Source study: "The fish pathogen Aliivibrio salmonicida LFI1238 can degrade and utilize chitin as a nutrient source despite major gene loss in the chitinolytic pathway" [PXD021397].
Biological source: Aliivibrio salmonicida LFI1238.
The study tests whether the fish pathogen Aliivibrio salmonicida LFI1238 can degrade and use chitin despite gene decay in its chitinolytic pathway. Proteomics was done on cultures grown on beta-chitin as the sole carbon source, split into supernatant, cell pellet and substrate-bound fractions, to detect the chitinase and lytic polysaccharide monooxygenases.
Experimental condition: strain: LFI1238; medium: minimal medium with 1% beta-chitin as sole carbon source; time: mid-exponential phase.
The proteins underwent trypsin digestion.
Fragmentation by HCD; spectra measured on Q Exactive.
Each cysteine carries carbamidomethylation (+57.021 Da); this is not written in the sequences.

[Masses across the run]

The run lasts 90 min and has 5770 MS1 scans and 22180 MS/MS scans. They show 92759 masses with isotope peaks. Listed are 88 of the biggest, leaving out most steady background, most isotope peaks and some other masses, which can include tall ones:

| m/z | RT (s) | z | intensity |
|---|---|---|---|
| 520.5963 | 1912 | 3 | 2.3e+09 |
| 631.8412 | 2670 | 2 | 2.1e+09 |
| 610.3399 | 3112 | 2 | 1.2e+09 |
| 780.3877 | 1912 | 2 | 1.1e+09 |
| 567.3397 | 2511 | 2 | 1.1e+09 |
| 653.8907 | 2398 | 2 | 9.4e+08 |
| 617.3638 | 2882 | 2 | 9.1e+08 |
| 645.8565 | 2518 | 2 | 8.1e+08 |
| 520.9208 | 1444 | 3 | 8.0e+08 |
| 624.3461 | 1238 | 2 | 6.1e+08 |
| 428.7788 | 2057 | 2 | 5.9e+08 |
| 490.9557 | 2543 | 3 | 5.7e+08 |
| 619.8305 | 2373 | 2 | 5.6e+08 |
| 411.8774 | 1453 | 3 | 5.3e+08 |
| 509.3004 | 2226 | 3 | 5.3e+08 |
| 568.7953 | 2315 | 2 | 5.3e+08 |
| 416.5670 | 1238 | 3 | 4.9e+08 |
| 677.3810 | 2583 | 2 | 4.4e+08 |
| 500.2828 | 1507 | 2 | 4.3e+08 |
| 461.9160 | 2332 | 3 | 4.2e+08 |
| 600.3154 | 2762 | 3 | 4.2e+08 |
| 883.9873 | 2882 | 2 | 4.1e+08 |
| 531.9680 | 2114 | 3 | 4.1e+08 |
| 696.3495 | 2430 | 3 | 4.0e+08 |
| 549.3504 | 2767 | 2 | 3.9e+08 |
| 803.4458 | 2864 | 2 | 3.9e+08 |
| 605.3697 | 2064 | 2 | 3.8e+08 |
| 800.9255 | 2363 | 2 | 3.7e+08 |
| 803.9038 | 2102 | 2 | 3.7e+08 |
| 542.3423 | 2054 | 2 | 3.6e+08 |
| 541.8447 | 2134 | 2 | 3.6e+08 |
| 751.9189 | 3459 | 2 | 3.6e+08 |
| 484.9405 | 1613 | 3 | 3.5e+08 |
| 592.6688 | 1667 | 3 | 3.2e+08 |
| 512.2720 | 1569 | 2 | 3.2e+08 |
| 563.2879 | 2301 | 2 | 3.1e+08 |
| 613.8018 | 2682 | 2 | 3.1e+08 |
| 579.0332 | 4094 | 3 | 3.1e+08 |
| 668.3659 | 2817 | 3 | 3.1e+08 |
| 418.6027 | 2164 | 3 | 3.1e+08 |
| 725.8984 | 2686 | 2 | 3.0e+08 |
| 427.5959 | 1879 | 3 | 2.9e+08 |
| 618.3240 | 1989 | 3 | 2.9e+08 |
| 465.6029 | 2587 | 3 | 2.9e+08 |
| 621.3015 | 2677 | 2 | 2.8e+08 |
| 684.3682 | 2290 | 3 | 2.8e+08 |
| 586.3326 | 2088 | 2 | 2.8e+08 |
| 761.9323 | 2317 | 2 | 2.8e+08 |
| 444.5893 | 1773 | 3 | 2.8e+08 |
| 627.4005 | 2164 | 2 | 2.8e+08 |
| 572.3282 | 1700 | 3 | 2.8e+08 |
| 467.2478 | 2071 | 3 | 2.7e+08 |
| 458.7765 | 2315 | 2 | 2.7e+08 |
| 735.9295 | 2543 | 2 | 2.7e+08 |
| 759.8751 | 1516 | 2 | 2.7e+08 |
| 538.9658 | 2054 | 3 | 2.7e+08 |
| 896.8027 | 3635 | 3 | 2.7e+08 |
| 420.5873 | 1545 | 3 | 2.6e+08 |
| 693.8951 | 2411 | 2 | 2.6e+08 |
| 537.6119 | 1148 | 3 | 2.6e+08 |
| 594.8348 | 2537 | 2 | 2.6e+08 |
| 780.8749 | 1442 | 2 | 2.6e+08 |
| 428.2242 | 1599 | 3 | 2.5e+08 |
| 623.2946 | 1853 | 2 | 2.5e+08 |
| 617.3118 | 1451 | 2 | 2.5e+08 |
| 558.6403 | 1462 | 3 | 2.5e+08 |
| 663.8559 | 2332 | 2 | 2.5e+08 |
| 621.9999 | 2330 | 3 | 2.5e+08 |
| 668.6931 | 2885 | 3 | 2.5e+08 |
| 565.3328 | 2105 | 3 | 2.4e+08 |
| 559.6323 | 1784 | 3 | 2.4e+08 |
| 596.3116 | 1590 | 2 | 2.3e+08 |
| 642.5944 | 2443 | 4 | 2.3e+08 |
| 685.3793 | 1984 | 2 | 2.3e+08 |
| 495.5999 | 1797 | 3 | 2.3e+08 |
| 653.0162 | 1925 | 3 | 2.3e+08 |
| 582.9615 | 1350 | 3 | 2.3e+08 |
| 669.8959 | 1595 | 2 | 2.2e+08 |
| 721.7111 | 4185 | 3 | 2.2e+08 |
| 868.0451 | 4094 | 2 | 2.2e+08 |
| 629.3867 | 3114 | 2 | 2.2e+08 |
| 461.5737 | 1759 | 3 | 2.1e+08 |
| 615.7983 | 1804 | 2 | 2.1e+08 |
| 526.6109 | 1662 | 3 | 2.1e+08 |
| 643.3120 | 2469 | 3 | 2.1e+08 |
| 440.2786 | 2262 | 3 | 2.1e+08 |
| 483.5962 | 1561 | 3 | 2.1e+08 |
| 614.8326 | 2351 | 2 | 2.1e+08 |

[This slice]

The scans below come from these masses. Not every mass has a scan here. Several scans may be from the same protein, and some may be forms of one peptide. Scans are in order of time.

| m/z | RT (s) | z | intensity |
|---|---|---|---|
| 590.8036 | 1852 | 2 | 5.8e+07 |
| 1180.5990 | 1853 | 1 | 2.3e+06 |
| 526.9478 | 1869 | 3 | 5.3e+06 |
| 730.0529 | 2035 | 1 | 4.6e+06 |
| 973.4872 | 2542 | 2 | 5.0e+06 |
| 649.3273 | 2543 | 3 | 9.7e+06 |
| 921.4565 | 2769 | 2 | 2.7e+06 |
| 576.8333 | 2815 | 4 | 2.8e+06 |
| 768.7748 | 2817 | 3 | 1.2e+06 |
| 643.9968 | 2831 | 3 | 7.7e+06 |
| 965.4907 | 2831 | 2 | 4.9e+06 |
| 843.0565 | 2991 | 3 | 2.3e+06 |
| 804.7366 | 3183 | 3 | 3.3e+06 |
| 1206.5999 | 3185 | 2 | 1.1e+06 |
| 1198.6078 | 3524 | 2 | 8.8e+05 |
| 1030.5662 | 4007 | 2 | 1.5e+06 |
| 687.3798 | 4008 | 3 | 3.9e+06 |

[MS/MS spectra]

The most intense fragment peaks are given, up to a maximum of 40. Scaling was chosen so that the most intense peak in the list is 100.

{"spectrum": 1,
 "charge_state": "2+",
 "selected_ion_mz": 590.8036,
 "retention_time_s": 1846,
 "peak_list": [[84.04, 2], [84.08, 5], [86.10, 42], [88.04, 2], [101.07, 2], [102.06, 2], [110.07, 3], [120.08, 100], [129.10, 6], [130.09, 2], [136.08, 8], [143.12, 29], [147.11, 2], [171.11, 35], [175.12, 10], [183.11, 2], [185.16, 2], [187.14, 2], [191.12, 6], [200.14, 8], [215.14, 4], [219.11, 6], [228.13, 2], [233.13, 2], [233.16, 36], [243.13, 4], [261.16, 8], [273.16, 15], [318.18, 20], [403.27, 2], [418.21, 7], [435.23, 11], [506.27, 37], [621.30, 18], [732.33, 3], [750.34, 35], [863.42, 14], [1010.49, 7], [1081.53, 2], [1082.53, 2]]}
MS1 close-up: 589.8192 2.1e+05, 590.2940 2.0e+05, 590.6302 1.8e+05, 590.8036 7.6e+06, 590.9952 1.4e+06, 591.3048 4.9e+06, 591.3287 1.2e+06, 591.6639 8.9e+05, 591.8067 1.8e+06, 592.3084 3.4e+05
Matched peaks:
| m/z | ion |
|---|---|
| 175.12 | y1 |
| 435.23 | y3 |
| 506.27 | y4 |
| 621.30 | y5 |
| 750.34 | y6 |
| 863.42 | y7 |
| 1010.49 | y8 |
| 1081.53 | y9 |
| 171.11 | b2 |
| 318.18 | b3 |
| 418.21 | y3-NH3 |
| 732.33 | y6-H2O |
| 143.12 | a2 |
| 191.12 | int(AF-CO) |
| 215.14 | int(IE-CO) |
| 219.11 | int(AF) |
| 233.16 | int(FI-CO) |
| 243.13 | int(IE) |
| 261.16 | int(FI) |
| 84.04 | imm(E-H2O) |
| 86.10 | imm(L/I) |
| 88.04 | imm(D) |
| 102.06 | imm(E) |
| 120.08 | imm(F) |
| 136.08 | imm(Y) |
| 1082.53 | y9 M+1 |
Sequences that fit:
1. VAFIEDAPYR	0.99
From: Aminotransferase (VSAL_II0078, B6EQ64)

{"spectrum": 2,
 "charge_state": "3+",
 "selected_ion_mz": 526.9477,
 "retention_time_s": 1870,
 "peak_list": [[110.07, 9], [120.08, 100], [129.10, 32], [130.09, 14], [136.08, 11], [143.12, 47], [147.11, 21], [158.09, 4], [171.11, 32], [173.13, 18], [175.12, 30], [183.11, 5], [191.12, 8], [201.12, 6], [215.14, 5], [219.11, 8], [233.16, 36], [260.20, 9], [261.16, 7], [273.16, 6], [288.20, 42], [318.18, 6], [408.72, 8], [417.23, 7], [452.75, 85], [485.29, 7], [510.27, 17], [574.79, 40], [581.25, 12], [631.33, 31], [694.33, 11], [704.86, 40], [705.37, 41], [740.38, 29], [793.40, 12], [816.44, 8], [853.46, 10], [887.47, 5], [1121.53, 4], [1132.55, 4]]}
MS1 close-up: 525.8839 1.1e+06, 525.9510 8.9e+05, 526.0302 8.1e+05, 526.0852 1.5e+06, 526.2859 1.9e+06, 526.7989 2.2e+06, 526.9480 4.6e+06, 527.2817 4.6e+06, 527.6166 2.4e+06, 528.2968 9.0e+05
Compared with scan 1, the neutral mass is about 398.23 Da heavier. Shared peaks include scan 1's b2, b3 and y1.
Matched peaks:
| m/z | ion |
|---|---|
| 175.12 | y1 |
| 288.20 | y2 |
| 417.23 | y6++ |
| 452.75 | y7++ |
| 510.27 | y8++ |
| 574.79 | y9++ |
| 631.33 | y10++ |
| 704.86 | y11++ |
| 740.38 | y12++ |
| 171.11 | b2 |
| 318.18 | b3 |
| 158.09 | y1-NH3 |
| 816.44 | y6-NH3 |
| 408.72 | y6-NH3++ |
| 887.47 | y7-NH3 |
| 143.12 | a2 |
| 191.12 | int(AF-CO) |
| 219.11 | int(AF) |
| 233.16 | int(FI-CO) |
| 261.16 | int(FI) |
| 120.08 | imm(F) |
| 136.08 | imm(Y) |
| 705.37 | y11++ M+1 |
Sequences that fit:
1. VAFIEDAPYRELR	0.99
From: Aminotransferase (VSAL_II0078, B6EQ64)

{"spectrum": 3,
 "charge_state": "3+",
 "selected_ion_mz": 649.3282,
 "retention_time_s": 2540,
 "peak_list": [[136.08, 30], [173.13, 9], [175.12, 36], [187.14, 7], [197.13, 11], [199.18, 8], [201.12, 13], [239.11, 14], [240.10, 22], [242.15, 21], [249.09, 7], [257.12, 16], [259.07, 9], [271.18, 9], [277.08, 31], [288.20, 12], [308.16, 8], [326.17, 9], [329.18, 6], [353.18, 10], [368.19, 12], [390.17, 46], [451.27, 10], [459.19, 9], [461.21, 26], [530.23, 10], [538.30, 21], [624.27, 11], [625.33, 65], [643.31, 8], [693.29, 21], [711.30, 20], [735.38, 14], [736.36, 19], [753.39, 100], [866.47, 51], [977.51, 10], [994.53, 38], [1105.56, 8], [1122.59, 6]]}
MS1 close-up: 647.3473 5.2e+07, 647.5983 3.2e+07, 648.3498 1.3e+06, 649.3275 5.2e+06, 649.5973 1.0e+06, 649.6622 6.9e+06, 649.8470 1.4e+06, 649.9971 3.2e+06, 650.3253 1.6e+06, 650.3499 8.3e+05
Matched peaks:
| m/z | ion |
|---|---|
| 175.12 | y1 |
| 288.20 | y2 |
| 451.27 | y3 |
| 538.30 | y4 |
| 625.33 | y5 |
| 753.39 | y6 |
| 866.47 | y7 |
| 994.53 | y8 |
| 1122.59 | y9 |
| 277.08 | b2 |
| 390.17 | b3 |
| 461.21 | b4 |
| 624.27 | b5 |
| 711.30 | b6 |
| 271.18 | y2-NH3 |
| 735.38 | y6-H2O |
| 736.36 | y6-NH3 |
| 368.19 | y6-H2O++ |
| 977.51 | y8-NH3 |
| 1105.56 | y9-NH3 |
| 259.07 | b2-H2O |
| 326.17 | b3-CH4SO |
| 693.29 | b6-H2O |
| 249.09 | a2 |
| 173.13 | int(SL-CO) |
| 201.12 | int(SL) |
| 242.15 | int(LQ) |
| 257.12 | int(QQ) |
| 329.18 | int(SLQ) |
| 136.08 | imm(Y) |
Sequences that fit:
1. M(+15.99)EIAYSLQQIQSSYIR	0.99
From: Aminotransferase (VSAL_II0078, B6EQ64)

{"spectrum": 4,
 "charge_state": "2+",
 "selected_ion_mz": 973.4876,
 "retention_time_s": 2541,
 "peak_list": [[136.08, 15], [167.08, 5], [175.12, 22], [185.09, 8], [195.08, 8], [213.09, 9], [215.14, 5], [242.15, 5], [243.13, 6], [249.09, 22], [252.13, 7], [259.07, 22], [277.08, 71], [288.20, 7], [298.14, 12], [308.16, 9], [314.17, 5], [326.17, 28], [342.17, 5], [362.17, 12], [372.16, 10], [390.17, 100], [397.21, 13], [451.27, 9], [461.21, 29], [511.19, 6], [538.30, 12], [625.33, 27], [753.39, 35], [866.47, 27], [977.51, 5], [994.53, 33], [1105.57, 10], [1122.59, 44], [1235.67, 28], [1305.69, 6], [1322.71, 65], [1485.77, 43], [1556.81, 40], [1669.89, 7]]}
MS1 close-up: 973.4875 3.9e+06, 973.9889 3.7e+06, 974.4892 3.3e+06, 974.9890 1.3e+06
Same neutral mass as scan 3, at another charge and at about the same time. Recurring here: scan 3's y2, y3, y4, y5, y6, y7, y8 and y9.
Matched peaks:
| m/z | ion |
|---|---|
| 175.12 | y1 |
| 288.20 | y2 |
| 451.27 | y3 |
| 538.30 | y4 |
| 625.33 | y5 |
| 753.39 | y6 |
| 866.47 | y7 |
| 994.53 | y8 |
| 1122.59 | y9 |
| 1235.67 | y10 |
| 1322.71 | y11 |
| 1485.77 | y12 |
| 1556.81 | y13 |
| 1669.89 | y14 |
| 277.08 | b2 |
| 390.17 | b3 |
| 461.21 | b4 |
| 977.51 | y8-NH3 |
| 1105.57 | y9-NH3 |
| 1305.69 | y11-NH3 |
| 213.09 | b2-CH4SO |
| 259.07 | b2-H2O |
| 326.17 | b3-CH4SO |
| 372.16 | b3-H2O |
| 397.21 | b4-CH4SO |
| 249.09 | a2 |
| 362.17 | a3 |
| 215.14 | int(EI-CO) |
| 242.15 | int(LQ) |
| 243.13 | int(EI) |
| 314.17 | int(EIA) |
| 136.08 | imm(Y) |
Sequences that fit:
1. M(+15.99)EIAYSLQQIQSSYIR	0.99
From: Aminotransferase (VSAL_II0078, B6EQ64)

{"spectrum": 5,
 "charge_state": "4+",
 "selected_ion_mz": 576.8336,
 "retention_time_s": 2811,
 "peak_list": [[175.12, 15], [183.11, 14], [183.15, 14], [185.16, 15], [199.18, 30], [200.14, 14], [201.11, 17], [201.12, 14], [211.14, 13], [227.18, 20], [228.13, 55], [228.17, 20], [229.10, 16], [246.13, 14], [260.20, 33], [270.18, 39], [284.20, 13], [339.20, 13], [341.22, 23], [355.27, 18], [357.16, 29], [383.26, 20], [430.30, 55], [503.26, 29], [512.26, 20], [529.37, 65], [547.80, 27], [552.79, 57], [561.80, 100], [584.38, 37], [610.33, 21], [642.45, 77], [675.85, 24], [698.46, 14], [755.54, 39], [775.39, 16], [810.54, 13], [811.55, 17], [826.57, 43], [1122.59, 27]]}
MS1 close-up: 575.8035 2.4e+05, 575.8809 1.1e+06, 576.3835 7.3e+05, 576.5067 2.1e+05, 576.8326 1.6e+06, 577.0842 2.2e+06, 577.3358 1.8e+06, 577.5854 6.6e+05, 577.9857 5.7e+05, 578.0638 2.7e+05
Matched peaks:
| m/z | ion |
|---|---|
| 260.20 | y2 |
| 430.30 | y4 |
| 529.37 | y5 |
| 642.45 | y6 |
| 755.54 | y7 |
| 826.57 | y8 |
| 228.17 | b2 |
| 512.26 | b10++ |
| 1122.59 | b11 |
| 561.80 | b11++ |
| 610.33 | b12++ |
| 675.85 | b13++ |
| 775.39 | b15++ |
| 355.27 | y3-H2O |
| 211.14 | b2-NH3 |
| 339.20 | b3-NH3 |
| 503.26 | b10-H2O++ |
| 552.79 | b11-H2O++ |
| 199.18 | int(LL-CO) |
| 201.11 | int(PM-CO) |
| 227.18 | int(LL) |
| 229.10 | int(PM) |
| 270.18 | int(LVG) |
| 284.20 | int(GLL) |
| 357.16 | int(PMQ) |
| 383.26 | int(LLVG) |
Sequences that fit:
1. VKQGADLHSSVPMQALLVGLLK	0.99
From: Aminotransferase (VSAL_II0078, B6EQ64)

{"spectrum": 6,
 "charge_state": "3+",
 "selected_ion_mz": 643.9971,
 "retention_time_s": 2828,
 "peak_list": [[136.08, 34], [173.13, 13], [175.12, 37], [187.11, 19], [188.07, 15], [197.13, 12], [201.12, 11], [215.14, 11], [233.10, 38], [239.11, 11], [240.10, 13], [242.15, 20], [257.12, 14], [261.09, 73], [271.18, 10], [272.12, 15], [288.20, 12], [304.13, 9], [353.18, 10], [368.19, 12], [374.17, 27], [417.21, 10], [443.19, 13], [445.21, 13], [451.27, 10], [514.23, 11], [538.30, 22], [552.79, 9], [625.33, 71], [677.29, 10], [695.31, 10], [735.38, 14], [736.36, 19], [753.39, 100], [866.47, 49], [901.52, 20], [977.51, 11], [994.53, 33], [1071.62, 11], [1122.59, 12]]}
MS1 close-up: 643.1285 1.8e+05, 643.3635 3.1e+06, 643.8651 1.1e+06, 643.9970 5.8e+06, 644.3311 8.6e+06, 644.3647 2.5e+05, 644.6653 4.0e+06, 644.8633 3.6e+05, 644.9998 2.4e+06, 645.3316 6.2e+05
Against scan 4, this peptide measures about 15.99 Da lighter. Recurring here: that scan's y2, y3, y4, y5, y6, y7, y8 and y9. Shifted by that mass: scan 4's b2 to 261.09, b3 to 374.17, b4 to 445.21.
Matched peaks:
| m/z | ion |
|---|---|
| 175.12 | y1 |
| 288.20 | y2 |
| 451.27 | y3 |
| 538.30 | y4 |
| 625.33 | y5 |
| 753.39 | y6 |
| 866.47 | y7 |
| 994.53 | y8 |
| 1122.59 | y9 |
| 261.09 | b2 |
| 374.17 | b3 |
| 445.21 | b4 |
| 695.31 | b6 |
| 271.18 | y2-NH3 |
| 735.38 | y6-H2O |
| 736.36 | y6-NH3 |
| 368.19 | y6-H2O++ |
| 977.51 | y8-NH3 |
| 552.79 | y9-H2O++ |
| 677.29 | b6-H2O |
| 233.10 | a2 |
| 417.21 | a4 |
| 173.13 | int(SL-CO) |
| 201.12 | int(SL) |
| 242.15 | int(LQ) |
| 257.12 | int(QQ) |
| 136.08 | imm(Y) |
Sequences that fit:
1. MEIAYSLQQIQSSYIR	0.99
From: Aminotransferase (VSAL_II0078, B6EQ64)

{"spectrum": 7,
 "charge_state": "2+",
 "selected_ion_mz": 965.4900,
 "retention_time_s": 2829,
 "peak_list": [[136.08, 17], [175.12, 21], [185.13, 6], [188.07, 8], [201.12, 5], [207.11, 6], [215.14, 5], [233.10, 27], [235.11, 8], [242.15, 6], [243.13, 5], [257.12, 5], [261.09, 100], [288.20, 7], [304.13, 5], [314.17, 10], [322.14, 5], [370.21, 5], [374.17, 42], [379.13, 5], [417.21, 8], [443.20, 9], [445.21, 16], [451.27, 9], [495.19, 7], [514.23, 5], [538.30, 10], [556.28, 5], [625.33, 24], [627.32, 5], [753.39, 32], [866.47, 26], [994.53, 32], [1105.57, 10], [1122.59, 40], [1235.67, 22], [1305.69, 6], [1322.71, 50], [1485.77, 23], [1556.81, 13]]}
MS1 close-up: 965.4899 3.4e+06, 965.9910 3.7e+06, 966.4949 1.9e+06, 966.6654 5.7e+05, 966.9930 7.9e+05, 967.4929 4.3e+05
Same neutral mass as scan 6, at another charge and at about the same time. The peaks in common include scan 6's y2, y3, y4, y5, y6, y7, y8 and y9.
Matched peaks:
| m/z | ion |
|---|---|
| 175.12 | y1 |
| 288.20 | y2 |
| 451.27 | y3 |
| 538.30 | y4 |
| 625.33 | y5 |
| 753.39 | y6 |
| 866.47 | y7 |
| 994.53 | y8 |
| 1122.59 | y9 |
| 1235.67 | y10 |
| 1322.71 | y11 |
| 1485.77 | y12 |
| 1556.81 | y13 |
| 261.09 | b2 |
| 374.17 | b3 |
| 445.21 | b4 |
| 1105.57 | y9-NH3 |
| 1305.69 | y11-NH3 |
| 233.10 | a2 |
| 417.21 | a4 |
| 185.13 | int(IA) |
| 201.12 | int(SL) |
| 207.11 | int(AY-CO) |
| 215.14 | int(EI-CO) |
| 235.11 | int(AY) |
| 242.15 | int(LQ) |
| 243.13 | int(EI) |
| 257.12 | int(QQ) |
| 304.13 | int(AYS-H2O) |
| 314.17 | int(EIA) |
| 322.14 | int(AYS) |
| 370.21 | int(LQQ) |
| 136.08 | imm(Y) |
Sequences that fit:
1. MEIAYSLQQIQSSYIR	0.99
From: Aminotransferase (VSAL_II0078, B6EQ64)

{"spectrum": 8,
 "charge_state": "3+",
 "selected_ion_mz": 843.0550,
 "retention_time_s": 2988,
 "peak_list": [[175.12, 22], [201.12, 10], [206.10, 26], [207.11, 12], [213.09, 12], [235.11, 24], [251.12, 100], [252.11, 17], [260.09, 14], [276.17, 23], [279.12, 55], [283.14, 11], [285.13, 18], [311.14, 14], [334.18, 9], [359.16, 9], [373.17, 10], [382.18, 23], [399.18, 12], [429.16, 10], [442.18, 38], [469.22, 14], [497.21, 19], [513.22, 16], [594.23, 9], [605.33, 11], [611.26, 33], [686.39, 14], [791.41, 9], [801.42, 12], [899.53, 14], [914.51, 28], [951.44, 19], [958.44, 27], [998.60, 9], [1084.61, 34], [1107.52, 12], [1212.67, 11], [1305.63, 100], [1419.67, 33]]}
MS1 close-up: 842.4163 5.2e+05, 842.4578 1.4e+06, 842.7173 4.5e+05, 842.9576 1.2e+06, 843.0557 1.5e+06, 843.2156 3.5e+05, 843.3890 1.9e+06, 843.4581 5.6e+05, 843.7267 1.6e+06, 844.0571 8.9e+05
Matched peaks:
| m/z | ion |
|---|---|
| 175.12 | y1 |
| 276.17 | y2 |
| 605.33 | y5 |
| 791.41 | y6 |
| 951.44 | y7 |
| 1107.52 | y9 |
| 1305.63 | y11 |
| 1419.67 | y12 |
| 958.44 | y16++ |
| 279.12 | b2 |
| 442.18 | b3 |
| 513.22 | b4 |
| 251.12 | a2 |
| 201.12 | int(SL) |
| 207.11 | int(YA-CO) |
| 213.09 | int(PD) |
| 235.11 | int(YA) |
| 252.11 | int(HN) |
| 283.14 | int(FY-CO) |
| 285.13 | int(FH) |
| 311.14 | int(FY) |
| 334.18 | int(YAV) |
| 382.18 | int(FYA) |
| 399.18 | int(FHN) |
| 497.21 | int(PDFH) |
| 611.26 | int(PDFHN) |
Sequences that fit:
1. MFYAVPDFHNPTGVCWSLETR	0.99
From: Aminotransferase (VSAL_II0078, B6EQ64)

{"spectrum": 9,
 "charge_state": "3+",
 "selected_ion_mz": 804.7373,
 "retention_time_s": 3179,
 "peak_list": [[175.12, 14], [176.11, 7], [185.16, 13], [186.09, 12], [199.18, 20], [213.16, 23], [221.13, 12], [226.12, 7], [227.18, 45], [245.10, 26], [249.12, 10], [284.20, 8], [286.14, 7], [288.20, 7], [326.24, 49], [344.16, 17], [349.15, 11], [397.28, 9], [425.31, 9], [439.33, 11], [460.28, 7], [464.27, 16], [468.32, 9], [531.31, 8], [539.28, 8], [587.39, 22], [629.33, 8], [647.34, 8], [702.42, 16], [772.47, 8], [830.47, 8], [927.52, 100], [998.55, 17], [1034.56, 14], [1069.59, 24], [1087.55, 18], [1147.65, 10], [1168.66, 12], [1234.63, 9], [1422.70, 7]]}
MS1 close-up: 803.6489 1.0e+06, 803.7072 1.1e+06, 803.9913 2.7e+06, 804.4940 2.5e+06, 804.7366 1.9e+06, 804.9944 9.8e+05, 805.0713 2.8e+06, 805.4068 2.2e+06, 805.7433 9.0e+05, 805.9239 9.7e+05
Matched peaks:
| m/z | ion |
|---|---|
| 175.12 | y1 |
| 288.20 | y2 |
| 587.39 | y5 |
| 702.42 | y6 |
| 830.47 | y7 |
| 927.52 | y8 |
| 464.27 | y8++ |
| 1087.55 | y9 |
| 1234.63 | y10 |
| 1422.70 | y12 |
| 249.12 | b2 |
| 647.34 | b6 |
| 629.33 | b6-H2O |
| 221.13 | a2 |
| 286.14 | int(GEV) |
| 344.16 | int(PM(+15.99)V) |
Sequences that fit:
1. FTGEVLPM(+15.99)VSTFCPQDSIVLR	0.99
From: Aminotransferase (VSAL_II0078, B6EQ64)
Another precursor seems to contribute: ILVLVAAPEGIAALEK [z=2] - b2 227.18, b3 326.24, b4 439.33, y4 460.28, y5 531.31, y10 998.55, y11 1069.59, y12 1168.66

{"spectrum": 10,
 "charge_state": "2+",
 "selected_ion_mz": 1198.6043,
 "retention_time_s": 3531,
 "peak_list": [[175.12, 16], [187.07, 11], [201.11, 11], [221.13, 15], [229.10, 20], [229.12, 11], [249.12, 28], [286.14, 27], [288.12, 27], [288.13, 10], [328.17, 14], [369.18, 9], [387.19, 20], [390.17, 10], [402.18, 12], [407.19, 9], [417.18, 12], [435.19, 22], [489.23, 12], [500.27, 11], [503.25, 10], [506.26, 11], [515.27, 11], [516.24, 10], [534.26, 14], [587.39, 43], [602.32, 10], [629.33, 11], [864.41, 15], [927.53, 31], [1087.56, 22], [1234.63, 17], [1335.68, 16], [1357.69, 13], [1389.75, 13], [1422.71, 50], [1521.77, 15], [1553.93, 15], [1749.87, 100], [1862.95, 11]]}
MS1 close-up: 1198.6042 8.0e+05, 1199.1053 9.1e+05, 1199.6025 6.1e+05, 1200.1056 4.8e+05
Against scan 9, the neutral mass is about 16.00 Da lighter. The peaks in common include scan 9's b2, y1, y5, y8, y9, y10 and y12.
Matched peaks:
| m/z | ion |
|---|---|
| 175.12 | y1 |
| 587.39 | y5 |
| 927.53 | y8 |
| 1087.56 | y9 |
| 1234.63 | y10 |
| 1335.68 | y11 |
| 1422.71 | y12 |
| 1521.77 | y13 |
| 1749.87 | y15 |
| 1862.95 | y16 |
| 249.12 | b2 |
| 435.19 | b4 |
| 534.26 | b5 |
| 288.13 | b3-H2O |
| 417.18 | b4-H2O |
| 516.24 | b5-H2O |
| 629.33 | b6-H2O |
| 221.13 | a2 |
| 407.19 | a4 |
| 506.26 | a5 |
| 187.07 | int(GE) |
| 201.11 | int(PM-CO) |
| 229.10 | int(PM) |
| 229.12 | int(EV) |
| 286.14 | int(GEV) |
| 288.12 | int(TGE) |
| 328.17 | int(PMV) |
| 387.19 | int(TGEV) |
Sequences that fit:
1. FTGEVLPMVSTFCPQDSIVLR	0.99
From: Aminotransferase (VSAL_II0078, B6EQ64)

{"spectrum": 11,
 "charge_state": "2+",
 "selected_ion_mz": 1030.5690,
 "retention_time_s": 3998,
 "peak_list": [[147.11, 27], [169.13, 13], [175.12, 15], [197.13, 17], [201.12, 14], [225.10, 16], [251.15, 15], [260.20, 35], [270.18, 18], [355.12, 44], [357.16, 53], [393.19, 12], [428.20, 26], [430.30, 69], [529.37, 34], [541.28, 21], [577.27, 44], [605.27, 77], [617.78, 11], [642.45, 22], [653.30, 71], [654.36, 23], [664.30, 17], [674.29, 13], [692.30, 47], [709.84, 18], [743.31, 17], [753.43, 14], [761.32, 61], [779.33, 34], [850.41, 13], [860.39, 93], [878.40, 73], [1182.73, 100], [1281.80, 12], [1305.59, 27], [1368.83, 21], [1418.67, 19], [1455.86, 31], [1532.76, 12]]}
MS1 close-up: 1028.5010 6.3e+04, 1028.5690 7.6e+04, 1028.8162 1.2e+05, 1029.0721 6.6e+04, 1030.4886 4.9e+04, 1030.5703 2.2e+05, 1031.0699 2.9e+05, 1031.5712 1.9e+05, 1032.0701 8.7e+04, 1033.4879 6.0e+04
Against scan 5, the neutral mass is about 244.18 Da lighter. Recurring here: scan 5's y2, y4, y5 and y6. Moved by the same mass, divided by the ion's charge: scan 5's b11 to 878.40 (b9 here), b15++ to 653.30 (b13++ here).
Matched peaks:
| m/z | ion |
|---|---|
| 147.11 | y1 |
| 260.20 | y2 |
| 430.30 | y4 |
| 529.37 | y5 |
| 642.45 | y6 |
| 1182.73 | y11 |
| 1281.80 | y12 |
| 1368.83 | y13 |
| 1455.86 | y14 |
| 355.12 | b4 |
| 605.27 | b6 |
| 692.30 | b7 |
| 779.33 | b8 |
| 878.40 | b9 |
| 617.78 | b12++ |
| 1305.59 | b13 |
| 653.30 | b13++ |
| 1418.67 | b14 |
| 709.84 | b14++ |
| 674.29 | b7-H2O |
| 761.32 | b8-H2O |
| 860.39 | b9-H2O |
| 577.27 | a6 |
| 664.30 | a7 |
| 850.41 | a9 |
| 169.13 | int(VP-CO) |
| 197.13 | int(VP) |
| 225.10 | int(HS) |
| 251.15 | int(LH) |
| 270.18 | int(LVG) |
| 357.16 | int(PMQ) |
| 428.20 | int(PMQA) |
| 541.28 | int(PMQAL) |
| 654.36 | int(PMQALL) |
Sequences that fit:
1. (-17.03)-QGADLHSSVPMQALLVGLLK	0.99
From: Aminotransferase (VSAL_II0078, B6EQ64)

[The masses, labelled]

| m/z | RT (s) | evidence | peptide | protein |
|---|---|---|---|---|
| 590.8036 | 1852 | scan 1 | VAFIEDAPYR | Aminotransferase (B6EQ64) |
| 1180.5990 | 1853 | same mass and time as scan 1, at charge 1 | VAFIEDAPYR | Aminotransferase (B6EQ64) |
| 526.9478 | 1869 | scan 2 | VAFIEDAPYRELR | Aminotransferase (B6EQ64) |
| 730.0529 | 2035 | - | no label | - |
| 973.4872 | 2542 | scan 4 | M(+15.99)EIAYSLQQIQSSYIR | Aminotransferase (B6EQ64) |
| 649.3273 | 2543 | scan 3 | M(+15.99)EIAYSLQQIQSSYIR | Aminotransferase (B6EQ64) |
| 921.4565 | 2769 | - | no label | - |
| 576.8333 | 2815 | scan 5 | VKQGADLHSSVPMQALLVGLLK | Aminotransferase (B6EQ64) |
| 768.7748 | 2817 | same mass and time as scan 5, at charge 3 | VKQGADLHSSVPMQALLVGLLK | Aminotransferase (B6EQ64) |
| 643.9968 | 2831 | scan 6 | MEIAYSLQQIQSSYIR | Aminotransferase (B6EQ64) |
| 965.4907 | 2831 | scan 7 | MEIAYSLQQIQSSYIR | Aminotransferase (B6EQ64) |
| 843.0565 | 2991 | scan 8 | MFYAVPDFHNPTGVCWSLETR | Aminotransferase (B6EQ64) |
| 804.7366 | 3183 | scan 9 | FTGEVLPM(+15.99)VSTFCPQDSIVLR | Aminotransferase (B6EQ64) |
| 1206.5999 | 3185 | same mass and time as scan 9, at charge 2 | FTGEVLPM(+15.99)VSTFCPQDSIVLR | Aminotransferase (B6EQ64) |
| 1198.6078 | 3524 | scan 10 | FTGEVLPMVSTFCPQDSIVLR | Aminotransferase (B6EQ64) |
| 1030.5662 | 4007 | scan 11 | (-17.03)-QGADLHSSVPMQALLVGLLK | Aminotransferase (B6EQ64) |
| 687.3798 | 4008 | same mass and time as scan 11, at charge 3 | (-17.03)-QGADLHSSVPMQALLVGLLK | Aminotransferase (B6EQ64) |

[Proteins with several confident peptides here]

- Scans 1, 2, 3, 4, 5, 6, 7, 8, 9, 10 and 11: 7 peptides of Aminotransferase (VSAL_II0078, B6EQ64). These scans cover residues 1-16, 157-177, 189-222 and 250-271 of its 384 residues.